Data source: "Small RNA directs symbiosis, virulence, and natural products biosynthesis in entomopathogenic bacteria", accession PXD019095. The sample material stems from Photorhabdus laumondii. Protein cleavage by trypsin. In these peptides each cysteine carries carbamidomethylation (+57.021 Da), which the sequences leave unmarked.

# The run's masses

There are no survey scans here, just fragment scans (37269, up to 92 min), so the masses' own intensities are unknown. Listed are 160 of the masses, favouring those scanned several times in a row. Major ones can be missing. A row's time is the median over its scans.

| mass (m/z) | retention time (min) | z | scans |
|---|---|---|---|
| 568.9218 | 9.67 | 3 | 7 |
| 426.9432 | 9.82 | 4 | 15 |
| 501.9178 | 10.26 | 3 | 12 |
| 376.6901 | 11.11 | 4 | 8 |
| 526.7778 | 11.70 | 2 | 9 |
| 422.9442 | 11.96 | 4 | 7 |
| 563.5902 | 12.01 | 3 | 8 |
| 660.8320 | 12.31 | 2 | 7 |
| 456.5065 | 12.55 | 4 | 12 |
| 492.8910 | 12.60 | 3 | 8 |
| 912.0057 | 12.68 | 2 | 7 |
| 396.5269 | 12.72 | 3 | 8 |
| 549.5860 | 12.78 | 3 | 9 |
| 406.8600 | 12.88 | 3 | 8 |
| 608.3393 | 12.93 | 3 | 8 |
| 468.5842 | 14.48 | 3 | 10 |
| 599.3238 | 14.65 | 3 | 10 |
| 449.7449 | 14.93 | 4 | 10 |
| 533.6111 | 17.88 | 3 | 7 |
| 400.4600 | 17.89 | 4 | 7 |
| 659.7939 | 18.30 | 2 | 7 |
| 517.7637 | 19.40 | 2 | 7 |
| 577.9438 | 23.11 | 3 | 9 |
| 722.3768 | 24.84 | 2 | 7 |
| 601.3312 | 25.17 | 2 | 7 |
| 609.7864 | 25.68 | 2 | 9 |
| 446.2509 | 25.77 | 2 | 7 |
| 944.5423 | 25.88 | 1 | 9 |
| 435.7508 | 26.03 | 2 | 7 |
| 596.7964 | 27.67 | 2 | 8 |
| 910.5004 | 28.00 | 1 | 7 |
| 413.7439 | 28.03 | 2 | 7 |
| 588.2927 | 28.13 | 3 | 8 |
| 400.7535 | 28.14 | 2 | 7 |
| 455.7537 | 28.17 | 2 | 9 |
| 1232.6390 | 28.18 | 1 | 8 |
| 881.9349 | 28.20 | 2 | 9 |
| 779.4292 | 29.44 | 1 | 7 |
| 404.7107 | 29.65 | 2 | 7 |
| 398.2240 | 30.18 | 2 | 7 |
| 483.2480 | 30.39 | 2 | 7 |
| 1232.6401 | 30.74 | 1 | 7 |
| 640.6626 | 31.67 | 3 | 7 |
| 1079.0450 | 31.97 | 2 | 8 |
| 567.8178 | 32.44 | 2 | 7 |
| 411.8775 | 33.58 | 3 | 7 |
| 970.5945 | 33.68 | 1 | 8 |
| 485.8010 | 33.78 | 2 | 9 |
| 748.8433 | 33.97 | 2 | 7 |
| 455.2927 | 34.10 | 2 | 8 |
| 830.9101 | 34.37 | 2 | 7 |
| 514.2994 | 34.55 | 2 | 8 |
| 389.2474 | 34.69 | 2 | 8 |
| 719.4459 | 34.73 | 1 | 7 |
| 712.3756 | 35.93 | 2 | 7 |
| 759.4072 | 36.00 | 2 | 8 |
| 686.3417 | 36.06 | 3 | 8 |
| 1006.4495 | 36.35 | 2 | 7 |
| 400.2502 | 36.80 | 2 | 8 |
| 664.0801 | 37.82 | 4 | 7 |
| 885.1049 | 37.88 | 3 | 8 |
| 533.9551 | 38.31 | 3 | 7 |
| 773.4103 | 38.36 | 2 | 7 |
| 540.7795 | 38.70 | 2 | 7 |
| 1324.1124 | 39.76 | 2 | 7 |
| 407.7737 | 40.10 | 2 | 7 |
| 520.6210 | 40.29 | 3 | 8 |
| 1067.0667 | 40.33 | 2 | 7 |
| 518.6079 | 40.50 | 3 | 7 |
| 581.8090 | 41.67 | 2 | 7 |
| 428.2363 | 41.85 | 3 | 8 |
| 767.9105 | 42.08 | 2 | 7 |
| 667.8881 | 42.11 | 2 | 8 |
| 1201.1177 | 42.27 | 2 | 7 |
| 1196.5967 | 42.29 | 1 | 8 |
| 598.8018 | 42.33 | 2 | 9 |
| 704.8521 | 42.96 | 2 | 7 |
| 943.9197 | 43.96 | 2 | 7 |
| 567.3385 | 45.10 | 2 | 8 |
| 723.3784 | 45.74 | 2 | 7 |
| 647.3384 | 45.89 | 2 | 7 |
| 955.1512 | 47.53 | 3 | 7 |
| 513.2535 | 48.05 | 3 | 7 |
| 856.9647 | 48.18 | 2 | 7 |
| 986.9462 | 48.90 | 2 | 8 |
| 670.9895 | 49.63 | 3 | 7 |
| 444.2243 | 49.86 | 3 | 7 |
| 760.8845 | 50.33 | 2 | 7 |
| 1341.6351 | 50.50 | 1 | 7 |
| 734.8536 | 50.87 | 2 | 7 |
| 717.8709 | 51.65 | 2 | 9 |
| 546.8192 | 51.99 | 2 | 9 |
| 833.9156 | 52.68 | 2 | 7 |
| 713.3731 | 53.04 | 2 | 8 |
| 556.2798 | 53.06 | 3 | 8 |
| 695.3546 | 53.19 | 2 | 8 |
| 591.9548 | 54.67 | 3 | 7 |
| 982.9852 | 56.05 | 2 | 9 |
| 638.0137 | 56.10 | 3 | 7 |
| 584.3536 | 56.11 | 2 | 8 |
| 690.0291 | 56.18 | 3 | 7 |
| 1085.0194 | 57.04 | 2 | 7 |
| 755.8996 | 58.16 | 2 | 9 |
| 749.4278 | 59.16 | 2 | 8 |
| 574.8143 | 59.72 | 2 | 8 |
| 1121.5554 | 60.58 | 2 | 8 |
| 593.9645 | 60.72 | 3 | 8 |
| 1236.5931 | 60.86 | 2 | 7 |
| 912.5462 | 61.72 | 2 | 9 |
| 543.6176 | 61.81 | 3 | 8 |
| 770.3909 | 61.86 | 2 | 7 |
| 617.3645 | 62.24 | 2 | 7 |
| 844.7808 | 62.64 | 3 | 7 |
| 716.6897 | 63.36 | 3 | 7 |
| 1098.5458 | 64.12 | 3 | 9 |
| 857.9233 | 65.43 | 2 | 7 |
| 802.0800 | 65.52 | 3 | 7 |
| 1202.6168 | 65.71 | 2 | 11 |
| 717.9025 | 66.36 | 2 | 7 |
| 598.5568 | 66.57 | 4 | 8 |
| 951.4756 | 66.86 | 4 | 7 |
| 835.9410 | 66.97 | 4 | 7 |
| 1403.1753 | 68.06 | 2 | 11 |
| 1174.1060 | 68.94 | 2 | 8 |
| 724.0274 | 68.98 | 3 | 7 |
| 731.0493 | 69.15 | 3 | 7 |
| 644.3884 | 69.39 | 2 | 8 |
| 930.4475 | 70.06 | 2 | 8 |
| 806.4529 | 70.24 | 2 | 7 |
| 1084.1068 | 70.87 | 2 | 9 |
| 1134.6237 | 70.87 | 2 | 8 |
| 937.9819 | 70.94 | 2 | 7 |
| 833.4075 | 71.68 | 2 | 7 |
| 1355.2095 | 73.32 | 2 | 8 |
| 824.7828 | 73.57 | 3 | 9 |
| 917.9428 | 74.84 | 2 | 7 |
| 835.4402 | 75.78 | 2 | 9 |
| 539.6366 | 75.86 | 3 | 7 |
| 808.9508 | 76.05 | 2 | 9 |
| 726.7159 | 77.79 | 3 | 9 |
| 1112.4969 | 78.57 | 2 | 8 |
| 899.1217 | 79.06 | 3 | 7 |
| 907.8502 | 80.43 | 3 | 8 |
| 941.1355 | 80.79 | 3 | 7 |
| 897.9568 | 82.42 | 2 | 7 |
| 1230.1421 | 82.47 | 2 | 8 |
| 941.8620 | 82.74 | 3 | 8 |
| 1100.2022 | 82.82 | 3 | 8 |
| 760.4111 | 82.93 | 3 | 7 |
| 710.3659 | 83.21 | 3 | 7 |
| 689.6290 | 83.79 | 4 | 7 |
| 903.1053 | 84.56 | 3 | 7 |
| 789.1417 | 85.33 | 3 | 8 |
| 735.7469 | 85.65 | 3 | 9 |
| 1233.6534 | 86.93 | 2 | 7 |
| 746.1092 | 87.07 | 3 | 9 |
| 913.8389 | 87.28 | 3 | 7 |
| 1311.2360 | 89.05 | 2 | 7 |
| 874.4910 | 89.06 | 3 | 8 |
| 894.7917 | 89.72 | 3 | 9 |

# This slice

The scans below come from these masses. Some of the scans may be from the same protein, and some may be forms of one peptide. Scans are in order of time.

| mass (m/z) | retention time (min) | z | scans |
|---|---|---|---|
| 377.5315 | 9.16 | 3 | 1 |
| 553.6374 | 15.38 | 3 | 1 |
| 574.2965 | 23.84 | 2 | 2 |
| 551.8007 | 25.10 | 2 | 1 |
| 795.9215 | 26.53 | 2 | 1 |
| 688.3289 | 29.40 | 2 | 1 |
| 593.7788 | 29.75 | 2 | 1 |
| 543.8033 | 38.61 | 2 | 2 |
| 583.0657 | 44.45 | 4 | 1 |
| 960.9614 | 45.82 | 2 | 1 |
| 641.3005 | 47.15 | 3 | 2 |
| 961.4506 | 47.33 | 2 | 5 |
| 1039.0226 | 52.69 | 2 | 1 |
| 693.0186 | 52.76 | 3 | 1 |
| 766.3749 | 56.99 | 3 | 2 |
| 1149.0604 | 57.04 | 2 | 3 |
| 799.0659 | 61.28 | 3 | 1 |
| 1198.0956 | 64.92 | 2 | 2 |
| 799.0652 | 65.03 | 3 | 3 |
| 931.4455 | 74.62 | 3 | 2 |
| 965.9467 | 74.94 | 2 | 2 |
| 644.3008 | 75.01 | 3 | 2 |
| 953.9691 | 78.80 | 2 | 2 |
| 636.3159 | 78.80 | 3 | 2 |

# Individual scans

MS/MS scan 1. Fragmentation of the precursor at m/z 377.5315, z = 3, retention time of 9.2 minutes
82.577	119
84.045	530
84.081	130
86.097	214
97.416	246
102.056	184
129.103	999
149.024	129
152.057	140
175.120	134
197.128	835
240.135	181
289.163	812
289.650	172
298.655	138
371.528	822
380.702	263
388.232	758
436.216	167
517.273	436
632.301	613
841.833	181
Fragment ions: 84.05 immonium E-H2O | 84.08 immonium K-NH3 | 86.10 immonium L/I | 102.06 immonium E | 175.12 y1 | 289.16 y2 | 298.66 b5-H2O(2+) | 371.53 p-H2O(3+) | 380.70 y6(2+) | 388.23 y3 | 436.22 y7-H2O(2+) | 517.27 y4 | 632.30 y5
Candidates: {"QLEKDEVNR": "99%"}
Protein: DNA-directed RNA polymerase subunit beta (rpoB, Q7N9A4)

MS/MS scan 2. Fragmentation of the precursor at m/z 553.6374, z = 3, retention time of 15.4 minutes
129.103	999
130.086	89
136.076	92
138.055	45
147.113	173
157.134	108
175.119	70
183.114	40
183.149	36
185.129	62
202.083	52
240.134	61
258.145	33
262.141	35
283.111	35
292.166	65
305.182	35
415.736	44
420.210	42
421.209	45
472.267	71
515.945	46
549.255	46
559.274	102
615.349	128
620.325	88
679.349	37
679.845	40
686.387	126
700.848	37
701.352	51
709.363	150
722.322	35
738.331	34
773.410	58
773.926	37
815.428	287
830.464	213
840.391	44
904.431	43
Fragment ions: -
Candidates: no reliable match

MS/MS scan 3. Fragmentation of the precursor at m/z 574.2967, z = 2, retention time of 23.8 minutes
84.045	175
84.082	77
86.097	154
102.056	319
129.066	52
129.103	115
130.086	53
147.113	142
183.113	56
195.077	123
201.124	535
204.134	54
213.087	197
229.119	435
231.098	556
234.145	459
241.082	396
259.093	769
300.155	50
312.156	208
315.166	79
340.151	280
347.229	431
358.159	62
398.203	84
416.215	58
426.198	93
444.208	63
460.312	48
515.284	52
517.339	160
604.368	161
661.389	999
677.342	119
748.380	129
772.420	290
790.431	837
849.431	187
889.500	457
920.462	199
Fragment ions: 84.05 immonium E-H2O | 84.08 immonium K-NH3 | 86.10 immonium L/I | 102.06 a1 | 129.10 y1-H2O | 130.09 y1-NH3 | 147.11 y1 | 183.11 internal LS-H2O | 201.12 internal LS | 231.10 a2 | 234.15 y2 | 241.08 b2-H2O | 259.09 b2 | 315.17 internal GSGI | 340.15 b3-H2O | 347.23 y3 | 358.16 b3 | 460.31 y4 | 517.34 y5 | 604.37 y6 | 661.39 y7 | 772.42 y8-H2O | 790.43 y8 | 889.50 y9
Candidates: {"EEVEGSGILSK": "99%"}
Protein: DNA-directed RNA polymerase subunit beta (rpoB, Q7N9A4)
Likely co-fragmented peptide: DIATACTQLR (2+), giving 229.12 b2 | 300.16 b3 | 677.34 y5 | 748.38 y6 | 849.43 y7 | 920.46 y8

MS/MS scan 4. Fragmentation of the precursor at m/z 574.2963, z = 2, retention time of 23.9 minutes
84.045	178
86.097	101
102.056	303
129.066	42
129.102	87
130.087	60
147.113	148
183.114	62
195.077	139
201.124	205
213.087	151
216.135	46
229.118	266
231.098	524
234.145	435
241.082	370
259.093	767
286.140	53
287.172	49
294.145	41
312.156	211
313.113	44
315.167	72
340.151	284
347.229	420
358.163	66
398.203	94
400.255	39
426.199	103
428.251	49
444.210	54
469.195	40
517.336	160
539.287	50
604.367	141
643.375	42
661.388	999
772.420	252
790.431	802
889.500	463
Same precursor as scan 3 and at about the same time. Shared peaks include scan 3's y1, y2, y3, y5, y6, y7, y8 and y9.
Fragment ions: 84.05 immonium E-H2O | 86.10 immonium L/I | 102.06 a1 | 129.10 y1-H2O | 130.09 y1-NH3 | 147.11 y1 | 183.11 internal LS-H2O | 201.12 internal LS | 216.14 y2-H2O | 229.12 internal EV | 231.10 a2 | 234.15 y2 | 241.08 b2-H2O | 259.09 b2 | 286.14 internal VEG | 315.17 internal GSGI | 340.15 b3-H2O | 347.23 y3 | 358.16 b3 | 469.20 b4-H2O | 517.34 y5 | 604.37 y6 | 643.38 y7-H2O | 661.39 y7 | 772.42 y8-H2O | 790.43 y8 | 889.50 y9
Candidates: {"EEVEGSGILSK": "99%"}
Protein: DNA-directed RNA polymerase subunit beta (rpoB, Q7N9A4)

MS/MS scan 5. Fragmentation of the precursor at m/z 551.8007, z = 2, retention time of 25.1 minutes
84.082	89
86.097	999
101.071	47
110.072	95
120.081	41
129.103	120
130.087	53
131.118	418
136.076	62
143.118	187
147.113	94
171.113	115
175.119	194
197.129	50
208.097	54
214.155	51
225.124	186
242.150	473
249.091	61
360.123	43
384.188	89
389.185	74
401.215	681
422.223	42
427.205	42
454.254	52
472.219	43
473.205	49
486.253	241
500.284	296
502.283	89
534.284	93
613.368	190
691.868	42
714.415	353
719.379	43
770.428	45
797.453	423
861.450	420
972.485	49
Fragment ions: 86.10 immonium L/I | 101.07 immonium Q | 175.12 y1 | 197.13 internal VP | 214.16 a2 | 225.12 b2-NH3 | 242.15 b2 | 249.09 internal M[+15.9949]T | 384.19 y3-NH3 | 389.19 b3 | 401.22 y3 | 422.22 y7-H2O(2+) | 472.22 b4-H2O | 473.21 b4-NH3 | 486.25 y8-H2O(2+) | 500.28 y4 | 613.37 y5 | 714.42 y6 | 797.45 y7-CH4SO | 861.45 y7 | 972.49 y8-NH3
Candidates: {"LQM[+15.9949]TLVPER": "99%"}
Protein: DNA-directed RNA polymerase subunit beta (rpoB, Q7N9A4)

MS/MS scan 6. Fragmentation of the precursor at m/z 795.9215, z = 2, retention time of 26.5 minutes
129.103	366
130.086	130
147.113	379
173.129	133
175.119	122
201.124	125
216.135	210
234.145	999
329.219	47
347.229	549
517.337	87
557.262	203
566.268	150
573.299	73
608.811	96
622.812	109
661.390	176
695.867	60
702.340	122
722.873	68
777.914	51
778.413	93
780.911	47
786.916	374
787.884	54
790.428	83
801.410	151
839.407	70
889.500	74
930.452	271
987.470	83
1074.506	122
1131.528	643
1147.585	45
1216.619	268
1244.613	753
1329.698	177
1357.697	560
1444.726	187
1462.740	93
Relative to scan 3, the neutral mass is about 443.25 Da heavier. Recurring here: that scan's y1, y2, y3, y5, y7, y8 and y9. Moved by the same mass: scan 3's b2 to 702.34 (b6 here), b3 to 801.41 (b7 here).
Fragment ions: 129.10 y1-H2O | 130.09 y1-NH3 | 147.11 y1 | 173.13 a2 | 201.12 b2 | 216.14 y2-H2O | 234.15 y2 | 329.22 y3-H2O | 347.23 y3 | 517.34 y5 | 557.26 b11-H2O(2+) | 566.27 b11(2+) | 573.30 b5 | 622.81 b12(2+) | 661.39 y7 | 695.87 y13(2+) | 702.34 b6 | 722.87 b14(2+) | 786.92 p-H2O(2+) | 790.43 y8 | 801.41 b7 | 889.50 y9 | 930.45 b8 | 987.47 b9 | 1074.51 b10 | 1131.53 b11 | 1147.59 y11 | 1216.62 a12 | 1244.61 b12 | 1329.70 a13 | 1357.70 b13 | 1444.73 b14
Candidates: {"SLSREEVEGSGILSK": "99%"}
Protein: DNA-directed RNA polymerase subunit beta (rpoB, Q7N9A4)

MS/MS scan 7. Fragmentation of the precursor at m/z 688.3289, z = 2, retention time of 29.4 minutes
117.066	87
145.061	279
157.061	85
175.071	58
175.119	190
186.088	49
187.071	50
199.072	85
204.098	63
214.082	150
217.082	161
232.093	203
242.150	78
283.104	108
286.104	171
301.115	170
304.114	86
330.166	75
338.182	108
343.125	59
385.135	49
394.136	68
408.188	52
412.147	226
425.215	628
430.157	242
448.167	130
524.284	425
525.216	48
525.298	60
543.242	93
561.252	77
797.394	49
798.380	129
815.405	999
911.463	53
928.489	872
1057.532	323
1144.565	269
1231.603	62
Fragment ions: 117.07 a2 | 145.06 b2 | 157.06 internal SS-H2O | 175.07 internal SS | 175.12 y1 | 199.07 internal SE-H2O | 204.10 a3 | 214.08 b3-H2O | 217.08 internal SE | 232.09 b3 | 242.15 internal LQ | 286.10 internal SSE-H2O | 301.12 b4-H2O | 304.11 internal SSE | 330.17 internal SEL | 338.18 y2 | 408.19 y3-NH3 | 425.22 y3 | 430.16 b5-H2O | 448.17 b5 | 524.28 y4 | 543.24 b6-H2O | 561.25 b6 | 797.39 y6-H2O | 798.38 y6-NH3 | 815.41 y6 | 911.46 y7-NH3 | 928.49 y7 | 1057.53 y8 | 1144.57 y9 | 1231.60 y10
Candidates: {"SGSSELQYVSYR": "99%"}
Protein: DNA-directed RNA polymerase subunit beta (rpoB, Q7N9A4)

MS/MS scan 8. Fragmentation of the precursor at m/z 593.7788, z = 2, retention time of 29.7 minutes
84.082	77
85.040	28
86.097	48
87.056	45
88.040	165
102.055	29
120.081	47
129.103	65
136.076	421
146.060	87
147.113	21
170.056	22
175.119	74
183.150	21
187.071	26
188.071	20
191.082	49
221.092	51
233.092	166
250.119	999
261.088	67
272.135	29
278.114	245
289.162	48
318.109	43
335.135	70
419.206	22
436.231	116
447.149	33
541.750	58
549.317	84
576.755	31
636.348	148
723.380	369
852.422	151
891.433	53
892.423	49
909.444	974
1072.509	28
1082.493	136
Fragment ions: 86.10 immonium L/I | 87.06 a1 | 102.06 immonium E | 120.08 immonium F | 136.08 immonium Y | 175.12 y1 | 187.07 internal GE | 221.09 internal YG | 250.12 a2 | 261.09 b2-NH3 | 272.14 y2-NH3 | 278.11 b2 | 289.16 y2 | 318.11 b3-NH3 | 335.14 b3 | 419.21 y3-NH3 | 436.23 y3 | 447.15 b4-NH3 | 549.32 y4 | 636.35 y5 | 723.38 y6 | 852.42 y7 | 891.43 y8-H2O | 892.42 y8-NH3 | 909.44 y8 | 1072.51 y9
Candidates: {"NYGESSLFNR": "99%"}
Protein: DNA-directed RNA polymerase subunit beta (rpoB, Q7N9A4)

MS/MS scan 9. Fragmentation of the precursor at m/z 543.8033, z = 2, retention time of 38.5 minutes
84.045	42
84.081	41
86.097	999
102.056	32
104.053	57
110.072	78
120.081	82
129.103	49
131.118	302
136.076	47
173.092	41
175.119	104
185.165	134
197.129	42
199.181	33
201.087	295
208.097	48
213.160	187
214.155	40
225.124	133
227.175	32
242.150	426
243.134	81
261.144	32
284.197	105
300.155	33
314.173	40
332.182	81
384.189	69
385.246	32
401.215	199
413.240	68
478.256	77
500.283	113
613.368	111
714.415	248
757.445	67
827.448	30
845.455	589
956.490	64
Against scan 5, this peptide measures about 15.99 Da lighter. The peaks in common include that scan's b2, y1, y3, y4, y5 and y6. Moved by the same mass: scan 5's y7 to 845.46.
Fragment ions: 84.05 immonium E-H2O | 86.10 immonium L/I | 102.06 immonium E | 104.05 immonium M | 175.12 y1 | 185.17 internal LV-CO | 197.13 internal VP | 213.16 internal LV | 214.16 a2 | 225.12 b2-NH3 | 242.15 b2 | 384.19 y3-NH3 | 401.22 y3 | 478.26 y8-H2O(2+) | 500.28 y4 | 613.37 y5 | 714.42 y6 | 827.45 y7-H2O | 845.46 y7 | 956.49 y8-NH3
Candidates: {"LQMTLVPER": "99%"}
Protein: DNA-directed RNA polymerase subunit beta (rpoB, Q7N9A4)

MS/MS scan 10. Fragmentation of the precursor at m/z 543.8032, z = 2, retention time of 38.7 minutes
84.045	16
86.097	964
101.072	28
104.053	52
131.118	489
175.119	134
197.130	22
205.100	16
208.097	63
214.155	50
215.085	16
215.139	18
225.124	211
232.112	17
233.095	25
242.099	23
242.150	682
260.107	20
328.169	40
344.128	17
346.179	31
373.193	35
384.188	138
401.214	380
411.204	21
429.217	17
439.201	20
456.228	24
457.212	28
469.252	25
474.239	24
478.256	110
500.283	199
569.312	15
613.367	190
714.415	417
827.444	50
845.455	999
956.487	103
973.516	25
The same precursor as scan 9 and at about the same time. The peaks in common include scan 9's b2, y1, y3, y4, y5, y6 and y7.
Fragment ions: 84.05 immonium E-H2O | 86.10 immonium L/I | 101.07 immonium Q | 104.05 immonium M | 175.12 y1 | 197.13 internal VP | 205.10 internal MT-CO | 214.16 a2 | 215.09 internal MT-H2O | 215.14 internal TL | 225.12 b2-NH3 | 232.11 internal QM-CO | 233.10 internal MT | 242.15 b2 | 260.11 internal QM | 328.17 internal MTL-H2O | 346.18 internal MTL | 373.19 b3 | 384.19 y3-NH3 | 401.21 y3 | 456.23 b4-H2O | 457.21 b4-NH3 | 474.24 b4 | 478.26 y8-H2O(2+) | 500.28 y4 | 569.31 b5-H2O | 613.37 y5 | 714.42 y6 | 827.44 y7-H2O | 845.46 y7 | 956.49 y8-NH3 | 973.52 y8
Candidates: {"LQMTLVPER": "99%"}
Protein: DNA-directed RNA polymerase subunit beta (rpoB, Q7N9A4)

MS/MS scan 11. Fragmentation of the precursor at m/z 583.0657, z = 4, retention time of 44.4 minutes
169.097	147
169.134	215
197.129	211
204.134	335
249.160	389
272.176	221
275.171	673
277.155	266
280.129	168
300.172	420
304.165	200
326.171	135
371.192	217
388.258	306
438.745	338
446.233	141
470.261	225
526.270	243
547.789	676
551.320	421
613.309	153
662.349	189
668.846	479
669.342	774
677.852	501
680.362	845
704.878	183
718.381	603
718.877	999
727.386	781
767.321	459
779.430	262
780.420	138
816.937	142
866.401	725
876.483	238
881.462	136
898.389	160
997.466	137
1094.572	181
Fragment ions: 169.13 internal VP-CO | 197.13 internal VP | 204.13 y2 | 249.16 internal YI-CO | 275.17 y3 | 277.16 internal YI | 326.17 internal EVP | 371.19 b3 | 388.26 y4 | 438.75 y8(2+) | 547.79 b9-H2O(2+) | 551.32 y5 | 662.35 y6-H2O | 668.85 b11-H2O(2+) | 669.34 b11-NH3(2+) | 677.85 b11(2+) | 680.36 y6 | 718.38 b12-H2O(2+) | 718.88 b12-NH3(2+) | 727.39 b12(2+) | 779.43 y7 | 780.42 y7+i | 816.94 b14-NH3(2+) | 876.48 y8 | 881.46 b15-NH3(2+)
Candidates: {"QLEKDEVNRIEVPVEYIAGK": "99%"}
Protein: DNA-directed RNA polymerase subunit beta (rpoB, Q7N9A4)

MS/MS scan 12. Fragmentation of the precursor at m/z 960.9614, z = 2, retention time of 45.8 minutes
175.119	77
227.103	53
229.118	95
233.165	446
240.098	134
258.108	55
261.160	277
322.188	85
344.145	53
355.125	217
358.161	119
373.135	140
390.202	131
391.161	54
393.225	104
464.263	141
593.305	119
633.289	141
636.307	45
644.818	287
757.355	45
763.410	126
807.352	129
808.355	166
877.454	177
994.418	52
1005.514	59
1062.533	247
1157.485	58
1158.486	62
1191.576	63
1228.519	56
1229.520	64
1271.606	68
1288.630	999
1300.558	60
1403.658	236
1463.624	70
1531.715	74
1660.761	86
Fragment ions: 175.12 y1 | 227.10 internal PE | 233.17 a2 | 240.10 internal EQ-H2O | 258.11 internal EQ | 261.16 b2 | 322.19 y2 | 355.13 internal EQD-H2O | 373.14 internal EQD | 390.20 b3 | 393.23 y3 | 464.26 y4 | 593.31 y5 | 633.29 b5 | 636.31 y12-NH3(2+) | 644.82 y12(2+) | 757.36 y14-H2O(2+) | 763.41 y7 | 877.45 y8 | 1005.51 y9 | 1062.53 y10 | 1191.58 y11 | 1271.61 y12-NH3 | 1288.63 y12 | 1403.66 y13 | 1531.72 y14 | 1660.76 y15
Candidates: {"FIEQDPEGQNGLEAAFR": "99%"}
Protein: DNA-directed RNA polymerase subunit beta (rpoB, Q7N9A4)

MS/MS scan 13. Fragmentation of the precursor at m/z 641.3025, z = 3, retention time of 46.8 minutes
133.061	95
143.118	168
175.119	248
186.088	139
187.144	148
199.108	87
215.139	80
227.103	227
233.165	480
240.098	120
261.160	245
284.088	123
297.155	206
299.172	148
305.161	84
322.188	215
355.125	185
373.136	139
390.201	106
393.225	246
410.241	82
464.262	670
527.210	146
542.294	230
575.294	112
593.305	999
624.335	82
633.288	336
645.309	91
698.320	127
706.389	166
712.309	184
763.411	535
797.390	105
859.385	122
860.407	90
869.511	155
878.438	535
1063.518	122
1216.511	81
Against scan 12, this peptide measures about 0.98 Da heavier. Shared peaks include scan 12's b3, b5, y1, y2, y3, y4, y5 and y7. Shifted by that mass, divided by the ion's charge: scan 12's y8 to 878.44, y10 to 1063.52, y12(2+) to 645.31.
Fragment ions: 175.12 y1 | 186.09 internal GQ | 199.11 internal PE-CO | 227.10 internal PE | 233.17 a2 | 261.16 b2 | 297.16 y5(2+) | 305.16 y2-NH3 | 322.19 y2 | 355.13 internal EQD-H2O | 373.14 internal EQD | 390.20 b3 | 393.23 y3 | 464.26 y4 | 527.21 internal PEGQN[+0.9840] | 575.29 y5-H2O | 593.31 y5 | 633.29 b5 | 645.31 y12(2+) | 706.39 y6 | 763.41 y7 | 859.39 b7 | 878.44 y8 | 1063.52 y10 | 1216.51 b11
Candidates: {"FIEQDPEGQN[+0.9840]GLEAAFR": "99%"}
Protein: DNA-directed RNA polymerase subunit beta (rpoB, Q7N9A4)

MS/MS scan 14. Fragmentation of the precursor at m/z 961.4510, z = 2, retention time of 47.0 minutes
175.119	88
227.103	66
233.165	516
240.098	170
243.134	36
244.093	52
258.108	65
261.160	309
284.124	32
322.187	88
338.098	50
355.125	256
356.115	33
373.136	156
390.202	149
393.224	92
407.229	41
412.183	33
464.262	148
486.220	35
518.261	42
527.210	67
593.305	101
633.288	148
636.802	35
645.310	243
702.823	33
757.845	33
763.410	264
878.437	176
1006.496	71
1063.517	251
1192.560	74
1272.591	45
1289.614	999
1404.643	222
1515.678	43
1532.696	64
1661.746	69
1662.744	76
Same neutral mass as scan 13, in a different charge state and at about the same time. Recurring here: that scan's y2, y3, y4, y5, y7, y8, y10 and y12(2+).
Fragment ions: 175.12 y1 | 227.10 internal PE | 233.17 a2 | 240.10 internal EQ-H2O | 243.13 internal IE | 244.09 internal QD | 258.11 internal EQ | 261.16 b2 | 284.12 internal PEG | 322.19 y2 | 355.13 internal EQD-H2O | 373.14 internal EQD | 390.20 b3 | 393.22 y3 | 412.18 internal PEGQ | 464.26 y4 | 486.22 internal IEQD | 518.26 b4 | 527.21 internal PEGQN[+0.9840] | 593.31 y5 | 633.29 b5 | 636.80 y12-NH3(2+) | 645.31 y12(2+) | 702.82 y13(2+) | 757.85 y14-H2O(2+) | 763.41 y7 | 878.44 y8 | 1006.50 y9 | 1063.52 y10 | 1192.56 y11 | 1272.59 y12-NH3 | 1289.61 y12 | 1404.64 y13 | 1515.68 y14-NH3 | 1532.70 y14 | 1661.75 y15 | 1662.74 y15+i
Candidates: {"FIEQDPEGQN[+0.9840]GLEAAFR": "99%"}
Protein: DNA-directed RNA polymerase subunit beta (rpoB, Q7N9A4)

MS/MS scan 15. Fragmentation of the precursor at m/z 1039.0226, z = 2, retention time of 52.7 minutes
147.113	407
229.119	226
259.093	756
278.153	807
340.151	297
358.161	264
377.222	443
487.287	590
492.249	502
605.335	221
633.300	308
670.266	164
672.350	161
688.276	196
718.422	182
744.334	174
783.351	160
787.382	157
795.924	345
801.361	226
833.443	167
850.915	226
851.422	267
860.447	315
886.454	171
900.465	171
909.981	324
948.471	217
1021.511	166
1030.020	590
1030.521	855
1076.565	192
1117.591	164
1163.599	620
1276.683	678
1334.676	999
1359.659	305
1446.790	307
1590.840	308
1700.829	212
Compared with scan 3, the neutral mass is about 929.45 Da heavier. Recurring here: scan 3's b2, b3 and y1. Shifted by that mass: that scan's y2 to 1163.60 (y10 here), y3 to 1276.68 (y11 here), y5 to 1446.79 (y13 here), y7 to 1590.84 (y15 here).
Fragment ions: 147.11 y1 | 229.12 internal EV | 259.09 b2 | 278.15 y2 | 340.15 b3-H2O | 358.16 b3 | 377.22 y3 | 492.25 y4 | 605.34 y5 | 670.27 b7-H2O | 688.28 b7 | 718.42 y6 | 783.35 b8-H2O | 795.92 y15(2+) | 801.36 b8 | 833.44 y7 | 850.92 b16(2+) | 851.42 b16(2+)+i | 860.45 y16(2+) | 909.98 y17(2+) | 948.47 y8 | 1030.02 p-H2O(2+) | 1030.52 p-H2O(2+)+i | 1076.57 y9 | 1163.60 y10 | 1276.68 y11 | 1446.79 y13 | 1590.84 y15 | 1700.83 b16
Candidates: {"EEVEGSGILSKDDIIDVMK": "99%"}
Protein: DNA-directed RNA polymerase subunit beta (rpoB, Q7N9A4)

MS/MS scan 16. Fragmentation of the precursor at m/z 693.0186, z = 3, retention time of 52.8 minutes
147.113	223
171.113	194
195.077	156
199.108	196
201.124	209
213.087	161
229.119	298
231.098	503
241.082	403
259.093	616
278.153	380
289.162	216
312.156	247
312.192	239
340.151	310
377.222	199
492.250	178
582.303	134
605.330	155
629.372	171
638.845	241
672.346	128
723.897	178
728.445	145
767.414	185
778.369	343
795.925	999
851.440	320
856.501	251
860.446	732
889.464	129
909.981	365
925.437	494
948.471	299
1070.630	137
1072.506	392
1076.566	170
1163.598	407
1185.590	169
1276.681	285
The same neutral mass as scan 15, at another charge and at about the same time. Recurring here: that scan's y5, y8, y9, y10, y11, y15(2+), y16(2+) and y17(2+).
Fragment ions: 147.11 y1 | 171.11 internal GI | 201.12 internal LS | 229.12 internal EV | 231.10 a2 | 241.08 b2-H2O | 259.09 b2 | 278.15 y2 | 340.15 b3-H2O | 377.22 y3 | 492.25 y4 | 582.30 y10(2+) | 605.33 y5 | 638.85 y11(2+) | 723.90 y13(2+) | 767.41 y14(2+) | 795.93 y15(2+) | 851.44 y16-H2O(2+) | 860.45 y16(2+) | 909.98 y17(2+) | 948.47 y8 | 1076.57 y9 | 1163.60 y10 | 1276.68 y11
Candidates: {"EEVEGSGILSKDDIIDVMK": "99%"}
Protein: DNA-directed RNA polymerase subunit beta (rpoB, Q7N9A4)

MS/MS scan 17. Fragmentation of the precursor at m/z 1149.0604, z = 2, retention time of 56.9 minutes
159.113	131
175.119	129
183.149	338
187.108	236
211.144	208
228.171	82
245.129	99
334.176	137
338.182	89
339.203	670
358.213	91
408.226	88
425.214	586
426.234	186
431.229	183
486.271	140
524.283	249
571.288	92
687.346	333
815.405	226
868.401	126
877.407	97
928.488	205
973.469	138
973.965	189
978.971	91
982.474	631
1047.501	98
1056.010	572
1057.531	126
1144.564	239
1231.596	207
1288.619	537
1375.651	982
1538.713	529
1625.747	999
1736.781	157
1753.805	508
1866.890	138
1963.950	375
Relative to scan 7, the neutral mass is about 921.46 Da heavier. Recurring here: that scan's y2, y3, y4, y6, y7, y8, y9 and y10.
Fragment ions: 159.11 a2 | 175.12 y1 | 183.15 internal PI-CO | 187.11 b2 | 211.14 internal PI | 245.13 internal FP | 334.18 b3 | 338.18 y2 | 339.20 internal PIQ | 358.21 internal FPI | 425.21 y3 | 426.23 internal PIQS | 431.23 b4 | 486.27 internal FPIQ | 524.28 y4 | 687.35 y5 | 815.41 y6 | 868.40 y15-H2O(2+) | 877.41 y15(2+) | 928.49 y7 | 973.47 y17-H2O(2+) | 973.97 y17-NH3(2+) | 982.47 y17(2+) | 1047.50 y18-NH3(2+) | 1056.01 y18(2+) | 1057.53 y8 | 1144.56 y9 | 1231.60 y10 | 1288.62 y11 | 1375.65 y12 | 1538.71 y13 | 1625.75 y14 | 1736.78 y15-NH3 | 1753.81 y15 | 1866.89 y16 | 1963.95 y17
Candidates: {"SVFPIQSYSGSSELQYVSYR": "99%"}
Protein: DNA-directed RNA polymerase subunit beta (rpoB, Q7N9A4)

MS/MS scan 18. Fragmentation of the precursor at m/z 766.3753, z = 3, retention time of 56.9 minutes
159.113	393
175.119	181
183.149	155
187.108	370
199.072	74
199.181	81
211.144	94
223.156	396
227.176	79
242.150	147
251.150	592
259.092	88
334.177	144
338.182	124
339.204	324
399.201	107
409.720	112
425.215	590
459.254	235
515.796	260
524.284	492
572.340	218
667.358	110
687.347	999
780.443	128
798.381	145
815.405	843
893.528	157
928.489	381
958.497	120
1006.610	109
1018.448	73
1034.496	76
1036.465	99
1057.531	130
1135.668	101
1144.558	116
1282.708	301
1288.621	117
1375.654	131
Same neutral mass as scan 17, in a different charge state and at about the same time. Shared peaks include that scan's y4, y5, y6, y7, y8, y9, y11 and y12.
Fragment ions: 159.11 a2 | 175.12 y1 | 183.15 internal PI-CO | 187.11 b2 | 211.14 internal PI | 242.15 internal IQ | 334.18 b3 | 338.18 y2 | 339.20 internal PIQ | 399.20 y6-H2O(2+) | 425.22 y3 | 524.28 y4 | 687.35 y5 | 798.38 y6-NH3 | 815.41 y6 | 928.49 y7 | 1057.53 y8 | 1144.56 y9 | 1288.62 y11 | 1375.65 y12
Candidates: {"SVFPIQSYSGSSELQYVSYR": "99%"}
Protein: DNA-directed RNA polymerase subunit beta (rpoB, Q7N9A4)

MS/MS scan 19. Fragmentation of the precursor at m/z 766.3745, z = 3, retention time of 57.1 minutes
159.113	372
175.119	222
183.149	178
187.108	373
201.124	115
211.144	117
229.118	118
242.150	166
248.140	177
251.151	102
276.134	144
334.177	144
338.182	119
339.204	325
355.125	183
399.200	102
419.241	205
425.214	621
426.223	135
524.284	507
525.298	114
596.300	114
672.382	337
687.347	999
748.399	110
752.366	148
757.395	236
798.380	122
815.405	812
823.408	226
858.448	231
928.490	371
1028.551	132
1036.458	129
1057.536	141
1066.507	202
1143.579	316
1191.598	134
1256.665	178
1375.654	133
The same precursor as scan 18 and at about the same time. Recurring here: that scan's y2, y3, y4, y5, y6, y7, y8 and y12.
Fragment ions: 159.11 a2 | 175.12 y1 | 183.15 internal PI-CO | 187.11 b2 | 211.14 internal PI | 242.15 internal IQ | 334.18 b3 | 338.18 y2 | 339.20 internal PIQ | 399.20 y6-H2O(2+) | 425.21 y3 | 426.22 y3+i | 524.28 y4 | 687.35 y5 | 798.38 y6-NH3 | 815.41 y6 | 928.49 y7 | 1057.54 y8 | 1375.65 y12
Candidates: {"SVFPIQSYSGSSELQYVSYR": "99%"}
Protein: DNA-directed RNA polymerase subunit beta (rpoB, Q7N9A4)

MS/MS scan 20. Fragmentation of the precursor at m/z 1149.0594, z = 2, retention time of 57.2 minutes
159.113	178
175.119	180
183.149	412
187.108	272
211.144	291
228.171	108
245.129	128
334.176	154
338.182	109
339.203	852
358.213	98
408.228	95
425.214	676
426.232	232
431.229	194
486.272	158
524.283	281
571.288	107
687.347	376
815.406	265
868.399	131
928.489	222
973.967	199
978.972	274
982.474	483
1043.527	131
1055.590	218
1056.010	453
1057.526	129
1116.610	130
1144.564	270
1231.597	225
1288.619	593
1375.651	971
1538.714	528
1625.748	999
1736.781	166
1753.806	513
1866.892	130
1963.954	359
Same neutral mass as scan 18, at another charge and at about the same time. The peaks in common include that scan's y4, y5, y6, y7, y8, y9, y11 and y12.
Fragment ions: 159.11 a2 | 175.12 y1 | 183.15 internal PI-CO | 187.11 b2 | 211.14 internal PI | 245.13 internal FP | 334.18 b3 | 338.18 y2 | 339.20 internal PIQ | 358.21 internal FPI | 425.21 y3 | 426.23 internal PIQS | 431.23 b4 | 486.27 internal FPIQ | 524.28 y4 | 687.35 y5 | 815.41 y6 | 868.40 y15-H2O(2+) | 928.49 y7 | 973.97 y17-NH3(2+) | 982.47 y17(2+) | 1056.01 y18(2+) | 1057.53 y8 | 1144.56 y9 | 1231.60 y10 | 1288.62 y11 | 1375.65 y12 | 1538.71 y13 | 1625.75 y14 | 1736.78 y15-NH3 | 1753.81 y15 | 1866.89 y16 | 1963.95 y17
Candidates: {"SVFPIQSYSGSSELQYVSYR": "99%"}
Protein: DNA-directed RNA polymerase subunit beta (rpoB, Q7N9A4)

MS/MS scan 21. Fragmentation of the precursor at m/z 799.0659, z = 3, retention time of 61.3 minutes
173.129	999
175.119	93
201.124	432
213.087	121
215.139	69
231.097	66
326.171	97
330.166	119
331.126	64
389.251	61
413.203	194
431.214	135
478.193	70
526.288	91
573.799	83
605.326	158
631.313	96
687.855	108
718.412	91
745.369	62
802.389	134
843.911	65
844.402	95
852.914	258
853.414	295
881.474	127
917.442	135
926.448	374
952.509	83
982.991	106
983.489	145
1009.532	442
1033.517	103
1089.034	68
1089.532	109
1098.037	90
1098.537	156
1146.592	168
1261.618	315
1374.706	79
Fragment ions: 173.13 a2 | 175.12 y1 | 201.12 b2 | 213.09 internal ET-H2O | 215.14 internal TL | 231.10 internal ET | 330.17 b3 | 331.13 internal TND | 389.25 y3 | 413.20 b4-H2O | 431.21 b4 | 478.19 internal FTND | 526.29 b5-H2O | 573.80 y10(2+) | 605.33 y5 | 631.31 y11(2+) | 687.86 y12(2+) | 718.41 y6 | 745.37 y13(2+) | 802.39 y14(2+) | 843.91 y15-H2O(2+) | 844.40 y15-NH3(2+) | 852.91 y15(2+) | 853.41 y15(2+)+i | 881.47 y7 | 917.44 y16-H2O(2+) | 926.45 y16(2+) | 952.51 y8 | 982.99 y17(2+) | 983.49 y17(2+)+i | 1009.53 y9 | 1033.52 y18(2+) | 1089.03 y19-H2O(2+) | 1089.53 y19-NH3(2+) | 1098.04 y19(2+) | 1098.54 y19(2+)+i | 1146.59 y10 | 1261.62 y11 | 1374.71 y12
Candidates: {"SIETLFTNDLDHGAYISETLR": "99%"}
Protein: DNA-directed RNA polymerase subunit beta (rpoB, Q7N9A4)

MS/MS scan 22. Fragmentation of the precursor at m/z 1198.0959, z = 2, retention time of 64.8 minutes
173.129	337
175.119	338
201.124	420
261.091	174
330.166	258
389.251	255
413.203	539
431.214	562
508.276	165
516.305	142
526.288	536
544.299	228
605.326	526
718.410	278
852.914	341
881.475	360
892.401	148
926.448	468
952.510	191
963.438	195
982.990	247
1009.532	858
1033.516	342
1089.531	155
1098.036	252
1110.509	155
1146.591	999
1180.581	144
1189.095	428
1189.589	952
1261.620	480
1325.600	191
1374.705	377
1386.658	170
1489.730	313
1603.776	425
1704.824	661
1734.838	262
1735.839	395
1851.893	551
The same neutral mass as scan 21, at another charge, but 4 min later. Recurring here: that scan's y10, y11, y12, y15(2+), y16(2+), y17(2+), y18(2+) and y19(2+).
Fragment ions: 173.13 a2 | 175.12 y1 | 201.12 b2 | 330.17 b3 | 389.25 y3 | 413.20 b4-H2O | 431.21 b4 | 516.31 a5 | 526.29 b5-H2O | 544.30 b5 | 605.33 y5 | 718.41 y6 | 852.91 y15(2+) | 881.48 y7 | 926.45 y16(2+) | 952.51 y8 | 982.99 y17(2+) | 1009.53 y9 | 1033.52 y18(2+) | 1089.53 y19-NH3(2+) | 1098.04 y19(2+) | 1146.59 y10 | 1189.10 p-H2O(2+) | 1189.59 p-NH3(2+) | 1261.62 y11 | 1374.71 y12 | 1386.66 b12 | 1489.73 y13 | 1603.78 y14 | 1704.82 y15 | 1851.89 y16
Candidates: {"SIETLFTNDLDHGAYISETLR": "99%"}
Protein: DNA-directed RNA polymerase subunit beta (rpoB, Q7N9A4)

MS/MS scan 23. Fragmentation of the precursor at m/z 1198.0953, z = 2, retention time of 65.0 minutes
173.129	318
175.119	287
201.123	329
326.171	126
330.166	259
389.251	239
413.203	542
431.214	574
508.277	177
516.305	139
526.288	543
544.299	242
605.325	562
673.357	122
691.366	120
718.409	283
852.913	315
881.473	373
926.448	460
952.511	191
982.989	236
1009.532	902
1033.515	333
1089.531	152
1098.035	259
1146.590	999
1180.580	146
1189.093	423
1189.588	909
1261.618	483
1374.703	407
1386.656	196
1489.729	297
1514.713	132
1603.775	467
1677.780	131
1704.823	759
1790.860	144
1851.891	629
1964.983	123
The same neutral mass as scan 21, in a different charge state, but 4 min later. Shared peaks include that scan's y10, y11, y12, y15(2+), y16(2+), y17(2+), y18(2+) and y19(2+).
Fragment ions: 173.13 a2 | 175.12 y1 | 201.12 b2 | 330.17 b3 | 389.25 y3 | 413.20 b4-H2O | 431.21 b4 | 516.31 a5 | 526.29 b5-H2O | 544.30 b5 | 605.33 y5 | 673.36 b6-H2O | 691.37 b6 | 718.41 y6 | 852.91 y15(2+) | 881.47 y7 | 926.45 y16(2+) | 952.51 y8 | 982.99 y17(2+) | 1009.53 y9 | 1033.52 y18(2+) | 1089.53 y19-NH3(2+) | 1098.04 y19(2+) | 1146.59 y10 | 1189.09 p-H2O(2+) | 1189.59 p-NH3(2+) | 1261.62 y11 | 1374.70 y12 | 1386.66 b12 | 1489.73 y13 | 1514.71 b14 | 1603.78 y14 | 1677.78 b15 | 1704.82 y15 | 1790.86 b16 | 1851.89 y16 | 1964.98 y17
Candidates: {"SIETLFTNDLDHGAYISETLR": "99%"}
Protein: DNA-directed RNA polymerase subunit beta (rpoB, Q7N9A4)

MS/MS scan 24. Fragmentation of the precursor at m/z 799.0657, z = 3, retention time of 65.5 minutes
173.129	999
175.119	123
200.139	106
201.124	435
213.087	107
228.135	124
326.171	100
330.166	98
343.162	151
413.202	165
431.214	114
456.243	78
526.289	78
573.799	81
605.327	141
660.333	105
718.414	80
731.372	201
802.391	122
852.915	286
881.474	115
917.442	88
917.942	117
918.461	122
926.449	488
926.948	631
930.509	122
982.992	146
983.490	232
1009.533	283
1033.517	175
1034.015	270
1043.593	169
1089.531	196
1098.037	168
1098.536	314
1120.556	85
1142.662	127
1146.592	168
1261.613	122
Same precursor as scan 21, but 4 min later. Shared peaks include that scan's y10(2+), y11, y14(2+), y15(2+), y16(2+), y17(2+), y18(2+) and y19(2+).
Fragment ions: 173.13 a2 | 175.12 y1 | 201.12 b2 | 330.17 b3 | 413.20 b4-H2O | 431.21 b4 | 526.29 b5-H2O | 573.80 y10(2+) | 605.33 y5 | 718.41 y6 | 802.39 y14(2+) | 852.92 y15(2+) | 881.47 y7 | 917.44 y16-H2O(2+) | 917.94 y16-NH3(2+) | 926.45 y16(2+) | 926.95 y16(2+)+i | 982.99 y17(2+) | 983.49 y17(2+)+i | 1009.53 y9 | 1033.52 y18(2+) | 1034.02 y18(2+)+i | 1089.53 y19-NH3(2+) | 1098.04 y19(2+) | 1098.54 y19(2+)+i | 1146.59 y10 | 1261.61 y11
Candidates: {"SIETLFTNDLDHGAYISETLR": "99%"}
Protein: DNA-directed RNA polymerase subunit beta (rpoB, Q7N9A4)
Likely co-fragmented peptide: NIDIVIMPLSAGAGVK (2+), giving 228.14 b2 | 343.16 b3 | 456.24 b4 | 930.51 y10 | 1043.59 y11 | 1142.66 y12

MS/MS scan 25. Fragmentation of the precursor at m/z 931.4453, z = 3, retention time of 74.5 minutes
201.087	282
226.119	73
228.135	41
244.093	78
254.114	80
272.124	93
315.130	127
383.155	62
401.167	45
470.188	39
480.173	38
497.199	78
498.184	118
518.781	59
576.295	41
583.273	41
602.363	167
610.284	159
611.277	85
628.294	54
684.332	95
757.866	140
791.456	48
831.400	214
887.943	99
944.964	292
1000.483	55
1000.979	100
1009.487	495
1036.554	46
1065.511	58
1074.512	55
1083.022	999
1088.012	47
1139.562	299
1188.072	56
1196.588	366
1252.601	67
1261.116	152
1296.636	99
Fragment ions: 201.09 b2 | 228.14 internal NL | 244.09 internal EN | 254.11 b3-H2O | 272.12 b3 | 315.13 internal AEN | 383.16 b4-H2O | 401.17 b4 | 497.20 b5-H2O | 498.18 b5-NH3 | 518.78 y9(2+) | 576.30 y10(2+) | 602.36 y6 | 610.28 b6-H2O | 611.28 b6-H2O+i | 628.29 b6 | 684.33 y12(2+) | 757.87 y13(2+) | 831.40 y14(2+) | 887.94 y15(2+) | 944.96 y16(2+) | 1000.48 y17-H2O(2+) | 1000.98 y17-NH3(2+) | 1009.49 y17(2+) | 1036.55 y9 | 1074.51 y18-NH3(2+) | 1083.02 y18(2+) | 1139.56 y19(2+) | 1188.07 y20-NH3(2+) | 1196.59 y20(2+) | 1252.60 y21-NH3(2+) | 1261.12 y21(2+) | 1296.64 y22(2+)
Candidates: {"EAAENLFENLFFSEDRYDLSAVGR": "99%"}
Protein: DNA-directed RNA polymerase subunit beta (rpoB, Q7N9A4)

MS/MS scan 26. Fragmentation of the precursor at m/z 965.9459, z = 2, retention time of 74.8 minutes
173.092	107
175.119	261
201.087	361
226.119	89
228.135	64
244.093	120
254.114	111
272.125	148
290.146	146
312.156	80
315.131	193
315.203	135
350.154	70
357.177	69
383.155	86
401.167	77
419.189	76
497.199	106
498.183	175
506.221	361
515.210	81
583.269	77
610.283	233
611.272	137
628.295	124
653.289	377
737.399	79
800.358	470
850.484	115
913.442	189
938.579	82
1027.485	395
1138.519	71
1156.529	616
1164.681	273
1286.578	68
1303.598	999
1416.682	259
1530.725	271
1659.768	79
Compared with scan 25, this peptide measures about 861.44 Da lighter. The peaks in common include scan 25's b2, b3, b4 and b6. Moved by the same mass: that scan's y9 to 175.12 (y1 here).
Fragment ions: 173.09 a2 | 175.12 y1 | 201.09 b2 | 228.14 internal NL | 244.09 internal EN | 254.11 b3-H2O | 272.13 b3 | 290.15 y2 | 315.13 internal AEN | 357.18 internal ENL | 383.16 b4-H2O | 401.17 b4 | 419.19 y3 | 497.20 b5-H2O | 498.18 b5-NH3 | 506.22 y4 | 515.21 b5 | 610.28 b6-H2O | 611.27 b6-NH3 | 628.30 b6 | 653.29 y5 | 800.36 y6 | 913.44 y7 | 1027.49 y8 | 1138.52 y9-H2O | 1156.53 y9 | 1286.58 y10-NH3 | 1303.60 y10 | 1416.68 y11 | 1530.73 y12 | 1659.77 y13
Candidates: {"EAAENLFENLFFSEDR": "99%"}
Protein: DNA-directed RNA polymerase subunit beta (rpoB, Q7N9A4)

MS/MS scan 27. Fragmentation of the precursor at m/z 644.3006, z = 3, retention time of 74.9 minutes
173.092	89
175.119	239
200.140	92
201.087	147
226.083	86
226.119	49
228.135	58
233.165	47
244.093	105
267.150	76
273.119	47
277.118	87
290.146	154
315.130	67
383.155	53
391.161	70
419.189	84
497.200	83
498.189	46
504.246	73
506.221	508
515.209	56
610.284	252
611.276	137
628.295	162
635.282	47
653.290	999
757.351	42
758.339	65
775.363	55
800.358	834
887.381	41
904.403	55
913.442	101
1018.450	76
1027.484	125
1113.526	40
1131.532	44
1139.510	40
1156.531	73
The same neutral mass as scan 26, at another charge and at about the same time. Shared peaks include scan 26's y2, y3, y4, y5, y6, y7, y8 and y9.
Fragment ions: 173.09 a2 | 175.12 y1 | 200.14 internal NL-CO | 201.09 b2 | 226.08 internal EN-H2O | 228.14 internal NL | 244.09 internal EN | 273.12 y2-NH3 | 277.12 internal FE | 290.15 y2 | 315.13 internal AEN | 383.16 b4-H2O | 391.16 internal FEN | 419.19 y3 | 497.20 b5-H2O | 498.19 b5-NH3 | 504.25 internal ENLF | 506.22 y4 | 515.21 b5 | 610.28 b6-H2O | 628.30 b6 | 635.28 y5-H2O | 653.29 y5 | 757.35 b7-H2O | 758.34 b7-NH3 | 775.36 b7 | 800.36 y6 | 887.38 b8-NH3 | 904.40 b8 | 913.44 y7 | 1018.45 b9 | 1027.48 y8 | 1113.53 b10-H2O | 1131.53 b10 | 1139.51 y9-NH3 | 1156.53 y9
Candidates: {"EAAENLFENLFFSEDR": "99%"}
Protein: DNA-directed RNA polymerase subunit beta (rpoB, Q7N9A4)

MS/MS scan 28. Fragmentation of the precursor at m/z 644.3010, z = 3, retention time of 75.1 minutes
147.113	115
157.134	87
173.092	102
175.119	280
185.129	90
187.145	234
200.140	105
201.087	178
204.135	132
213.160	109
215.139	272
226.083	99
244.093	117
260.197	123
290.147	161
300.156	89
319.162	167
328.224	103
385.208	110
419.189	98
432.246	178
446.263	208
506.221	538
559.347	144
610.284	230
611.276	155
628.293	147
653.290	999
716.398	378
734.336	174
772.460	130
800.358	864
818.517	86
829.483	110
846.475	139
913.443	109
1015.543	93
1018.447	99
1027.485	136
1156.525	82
The same precursor as scan 27 and at about the same time. The peaks in common include that scan's y2, y3, y4, y5, y6, y7, y8 and y9.
Fragment ions: 173.09 a2 | 175.12 y1 | 201.09 b2 | 226.08 internal EN-H2O | 244.09 internal EN | 290.15 y2 | 419.19 y3 | 506.22 y4 | 610.28 b6-H2O | 628.29 b6 | 653.29 y5 | 800.36 y6 | 913.44 y7 | 1018.45 b9 | 1027.49 y8 | 1156.53 y9
Candidates: {"EAAENLFENLFFSEDR": "99%"}
Protein: DNA-directed RNA polymerase subunit beta (rpoB, Q7N9A4)

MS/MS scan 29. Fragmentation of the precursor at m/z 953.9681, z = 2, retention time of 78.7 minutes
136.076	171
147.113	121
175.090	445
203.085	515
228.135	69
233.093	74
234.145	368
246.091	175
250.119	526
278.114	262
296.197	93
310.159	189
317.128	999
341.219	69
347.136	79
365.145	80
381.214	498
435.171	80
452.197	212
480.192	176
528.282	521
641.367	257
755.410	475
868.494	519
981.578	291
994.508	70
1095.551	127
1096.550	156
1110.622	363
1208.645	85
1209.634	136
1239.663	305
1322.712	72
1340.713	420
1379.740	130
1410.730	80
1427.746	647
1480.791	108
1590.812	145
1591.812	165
Fragment ions: 136.08 immonium Y | 147.11 y1 | 175.09 a2 | 203.09 b2 | 228.14 internal LN | 234.15 y2 | 246.09 internal MN | 250.12 internal NY-CO | 278.11 internal NY | 317.13 b3 | 341.22 internal ILN | 347.14 internal NYS-H2O | 365.15 internal NYS | 381.21 y3 | 452.20 a4 | 480.19 b4 | 528.28 y4 | 641.37 y5 | 755.41 y6 | 868.49 y7 | 981.58 y8 | 1110.62 y9 | 1239.66 y10 | 1322.71 y11-H2O | 1340.71 y11 | 1410.73 y12-NH3 | 1427.75 y12 | 1590.81 y13 | 1591.81 y13+i
Candidates: {"AMNYSTEEILNLFFSK": "99%"}
Protein: DNA-directed RNA polymerase subunit beta (rpoB, Q7N9A4)

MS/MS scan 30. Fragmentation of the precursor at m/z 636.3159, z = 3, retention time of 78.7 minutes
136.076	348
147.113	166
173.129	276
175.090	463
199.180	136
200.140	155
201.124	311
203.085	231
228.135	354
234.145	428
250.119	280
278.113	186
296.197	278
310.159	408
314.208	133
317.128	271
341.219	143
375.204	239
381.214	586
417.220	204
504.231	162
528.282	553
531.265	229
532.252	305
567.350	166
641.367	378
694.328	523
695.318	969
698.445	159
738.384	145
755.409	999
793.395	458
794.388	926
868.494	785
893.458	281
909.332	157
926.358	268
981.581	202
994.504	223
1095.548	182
The same neutral mass as scan 29, at another charge and at about the same time. Shared peaks include scan 29's y1, y2, y3, y4, y5, y6, y7 and y8.
Fragment ions: 136.08 immonium Y | 147.11 y1 | 175.09 a2 | 200.14 internal LN-CO | 203.09 b2 | 228.14 internal LN | 234.15 y2 | 250.12 internal NY-CO | 278.11 internal NY | 317.13 b3 | 341.22 internal ILN | 375.20 internal NLF | 381.21 y3 | 528.28 y4 | 641.37 y5 | 738.38 y6-NH3 | 755.41 y6 | 868.49 y7 | 909.33 b8-NH3 | 926.36 b8 | 981.58 y8
Candidates: {"AMNYSTEEILNLFFSK": "99%"}
Protein: DNA-directed RNA polymerase subunit beta (rpoB, Q7N9A4)
Likely co-fragmented peptide: LSLLTGLLTTVVYNQNR (3+), giving 201.12 b2 | 314.21 b3 | 417.22 y3 | 531.27 y4 | 694.33 y5 | 698.45 b7 | 793.40 y6

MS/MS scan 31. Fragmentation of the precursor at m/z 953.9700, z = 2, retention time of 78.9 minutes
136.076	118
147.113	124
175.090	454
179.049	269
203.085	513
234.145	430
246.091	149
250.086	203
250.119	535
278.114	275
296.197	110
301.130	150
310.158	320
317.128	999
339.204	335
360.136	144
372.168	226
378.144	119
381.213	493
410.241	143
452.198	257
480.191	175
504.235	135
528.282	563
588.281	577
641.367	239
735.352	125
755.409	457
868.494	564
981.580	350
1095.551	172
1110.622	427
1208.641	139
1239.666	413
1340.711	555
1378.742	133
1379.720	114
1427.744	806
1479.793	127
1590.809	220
Same neutral mass as scan 30, at another charge and at about the same time. Recurring here: scan 30's y1, y2, y3, y4, y5, y6, y7 and y8.
Fragment ions: 136.08 immonium Y | 147.11 y1 | 175.09 a2 | 203.09 b2 | 234.15 y2 | 246.09 internal MN | 250.12 internal NY-CO | 278.11 internal NY | 317.13 b3 | 360.14 internal TEE | 381.21 y3 | 452.20 a4 | 480.19 b4 | 528.28 y4 | 641.37 y5 | 755.41 y6 | 868.49 y7 | 981.58 y8 | 1110.62 y9 | 1239.67 y10 | 1340.71 y11 | 1427.74 y12 | 1590.81 y13
Candidates: {"AMNYSTEEILNLFFSK": "99%"}
Protein: DNA-directed RNA polymerase subunit beta (rpoB, Q7N9A4)

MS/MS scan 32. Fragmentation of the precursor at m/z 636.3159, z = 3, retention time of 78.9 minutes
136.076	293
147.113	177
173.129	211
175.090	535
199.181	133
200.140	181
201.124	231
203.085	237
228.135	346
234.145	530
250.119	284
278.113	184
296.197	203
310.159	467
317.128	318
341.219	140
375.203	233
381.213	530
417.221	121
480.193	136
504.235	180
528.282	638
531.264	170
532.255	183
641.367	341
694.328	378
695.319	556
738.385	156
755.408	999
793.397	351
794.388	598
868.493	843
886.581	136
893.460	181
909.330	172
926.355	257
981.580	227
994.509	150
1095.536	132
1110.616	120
Same precursor as scan 30 and at about the same time. Shared peaks include scan 30's y1, y2, y3, y4, y5, y6, y7 and y8.
Fragment ions: 136.08 immonium Y | 147.11 y1 | 175.09 a2 | 200.14 internal LN-CO | 203.09 b2 | 228.14 internal LN | 234.15 y2 | 250.12 internal NY-CO | 278.11 internal NY | 317.13 b3 | 341.22 internal ILN | 375.20 internal NLF | 381.21 y3 | 480.19 b4 | 528.28 y4 | 641.37 y5 | 738.39 y6-NH3 | 755.41 y6 | 868.49 y7 | 909.33 b8-NH3 | 926.36 b8 | 981.58 y8 | 1110.62 y9
Candidates: {"AMNYSTEEILNLFFSK": "99%"}
Protein: DNA-directed RNA polymerase subunit beta (rpoB, Q7N9A4)
Likely co-fragmented peptide: LSLLTGLLTTVVYNQNR (3+), giving 201.12 b2 | 417.22 y3 | 531.26 y4 | 694.33 y5 | 793.40 y6

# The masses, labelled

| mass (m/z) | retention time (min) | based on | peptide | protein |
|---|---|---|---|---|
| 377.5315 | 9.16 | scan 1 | QLEKDEVNR | rpoB |
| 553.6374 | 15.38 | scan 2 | unlabelled | - |
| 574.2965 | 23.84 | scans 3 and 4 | EEVEGSGILSK | rpoB |
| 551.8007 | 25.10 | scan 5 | LQM[+15.9949]TLVPER | rpoB |
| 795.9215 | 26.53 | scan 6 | SLSREEVEGSGILSK | rpoB |
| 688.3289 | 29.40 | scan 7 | SGSSELQYVSYR | rpoB |
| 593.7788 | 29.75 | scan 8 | NYGESSLFNR | rpoB |
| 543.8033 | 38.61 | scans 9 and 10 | LQMTLVPER | rpoB |
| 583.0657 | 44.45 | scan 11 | QLEKDEVNRIEVPVEYIAGK | rpoB |
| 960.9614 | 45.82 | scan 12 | FIEQDPEGQNGLEAAFR | rpoB |
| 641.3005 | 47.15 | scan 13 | FIEQDPEGQN[+0.9840]GLEAAFR | rpoB |
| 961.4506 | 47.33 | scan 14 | FIEQDPEGQN[+0.9840]GLEAAFR | rpoB |
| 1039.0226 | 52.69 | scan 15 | EEVEGSGILSKDDIIDVMK | rpoB |
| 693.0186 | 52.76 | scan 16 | EEVEGSGILSKDDIIDVMK | rpoB |
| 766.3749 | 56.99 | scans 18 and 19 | SVFPIQSYSGSSELQYVSYR | rpoB |
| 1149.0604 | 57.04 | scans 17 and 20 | SVFPIQSYSGSSELQYVSYR | rpoB |
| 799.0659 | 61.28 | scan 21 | SIETLFTNDLDHGAYISETLR | rpoB |
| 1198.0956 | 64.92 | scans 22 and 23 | SIETLFTNDLDHGAYISETLR | rpoB |
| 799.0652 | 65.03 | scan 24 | SIETLFTNDLDHGAYISETLR | rpoB |
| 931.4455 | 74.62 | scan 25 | EAAENLFENLFFSEDRYDLSAVGR | rpoB |
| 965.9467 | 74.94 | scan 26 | EAAENLFENLFFSEDR | rpoB |
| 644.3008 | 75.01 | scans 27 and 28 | EAAENLFENLFFSEDR | rpoB |
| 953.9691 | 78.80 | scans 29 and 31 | AMNYSTEEILNLFFSK | rpoB |
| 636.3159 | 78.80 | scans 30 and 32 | AMNYSTEEILNLFFSK | rpoB |

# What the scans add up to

- Scans 1, 3, 4, 5, 6, 7, 8, 9, 10, 11, 12, 13, 14, 15, 16, 17, 18, 19, 20, 21, 22, 23, 24, 25, 26, 27, 28, 29, 30, 31 and 32: 14 peptides of DNA-directed RNA polymerase subunit beta (rpoB, Q7N9A4). These scans cover residues 38-74, 212-227, 237-245, 276-295, 332-352, 379-402, 408-430 and 638-647 of its 1342 residues.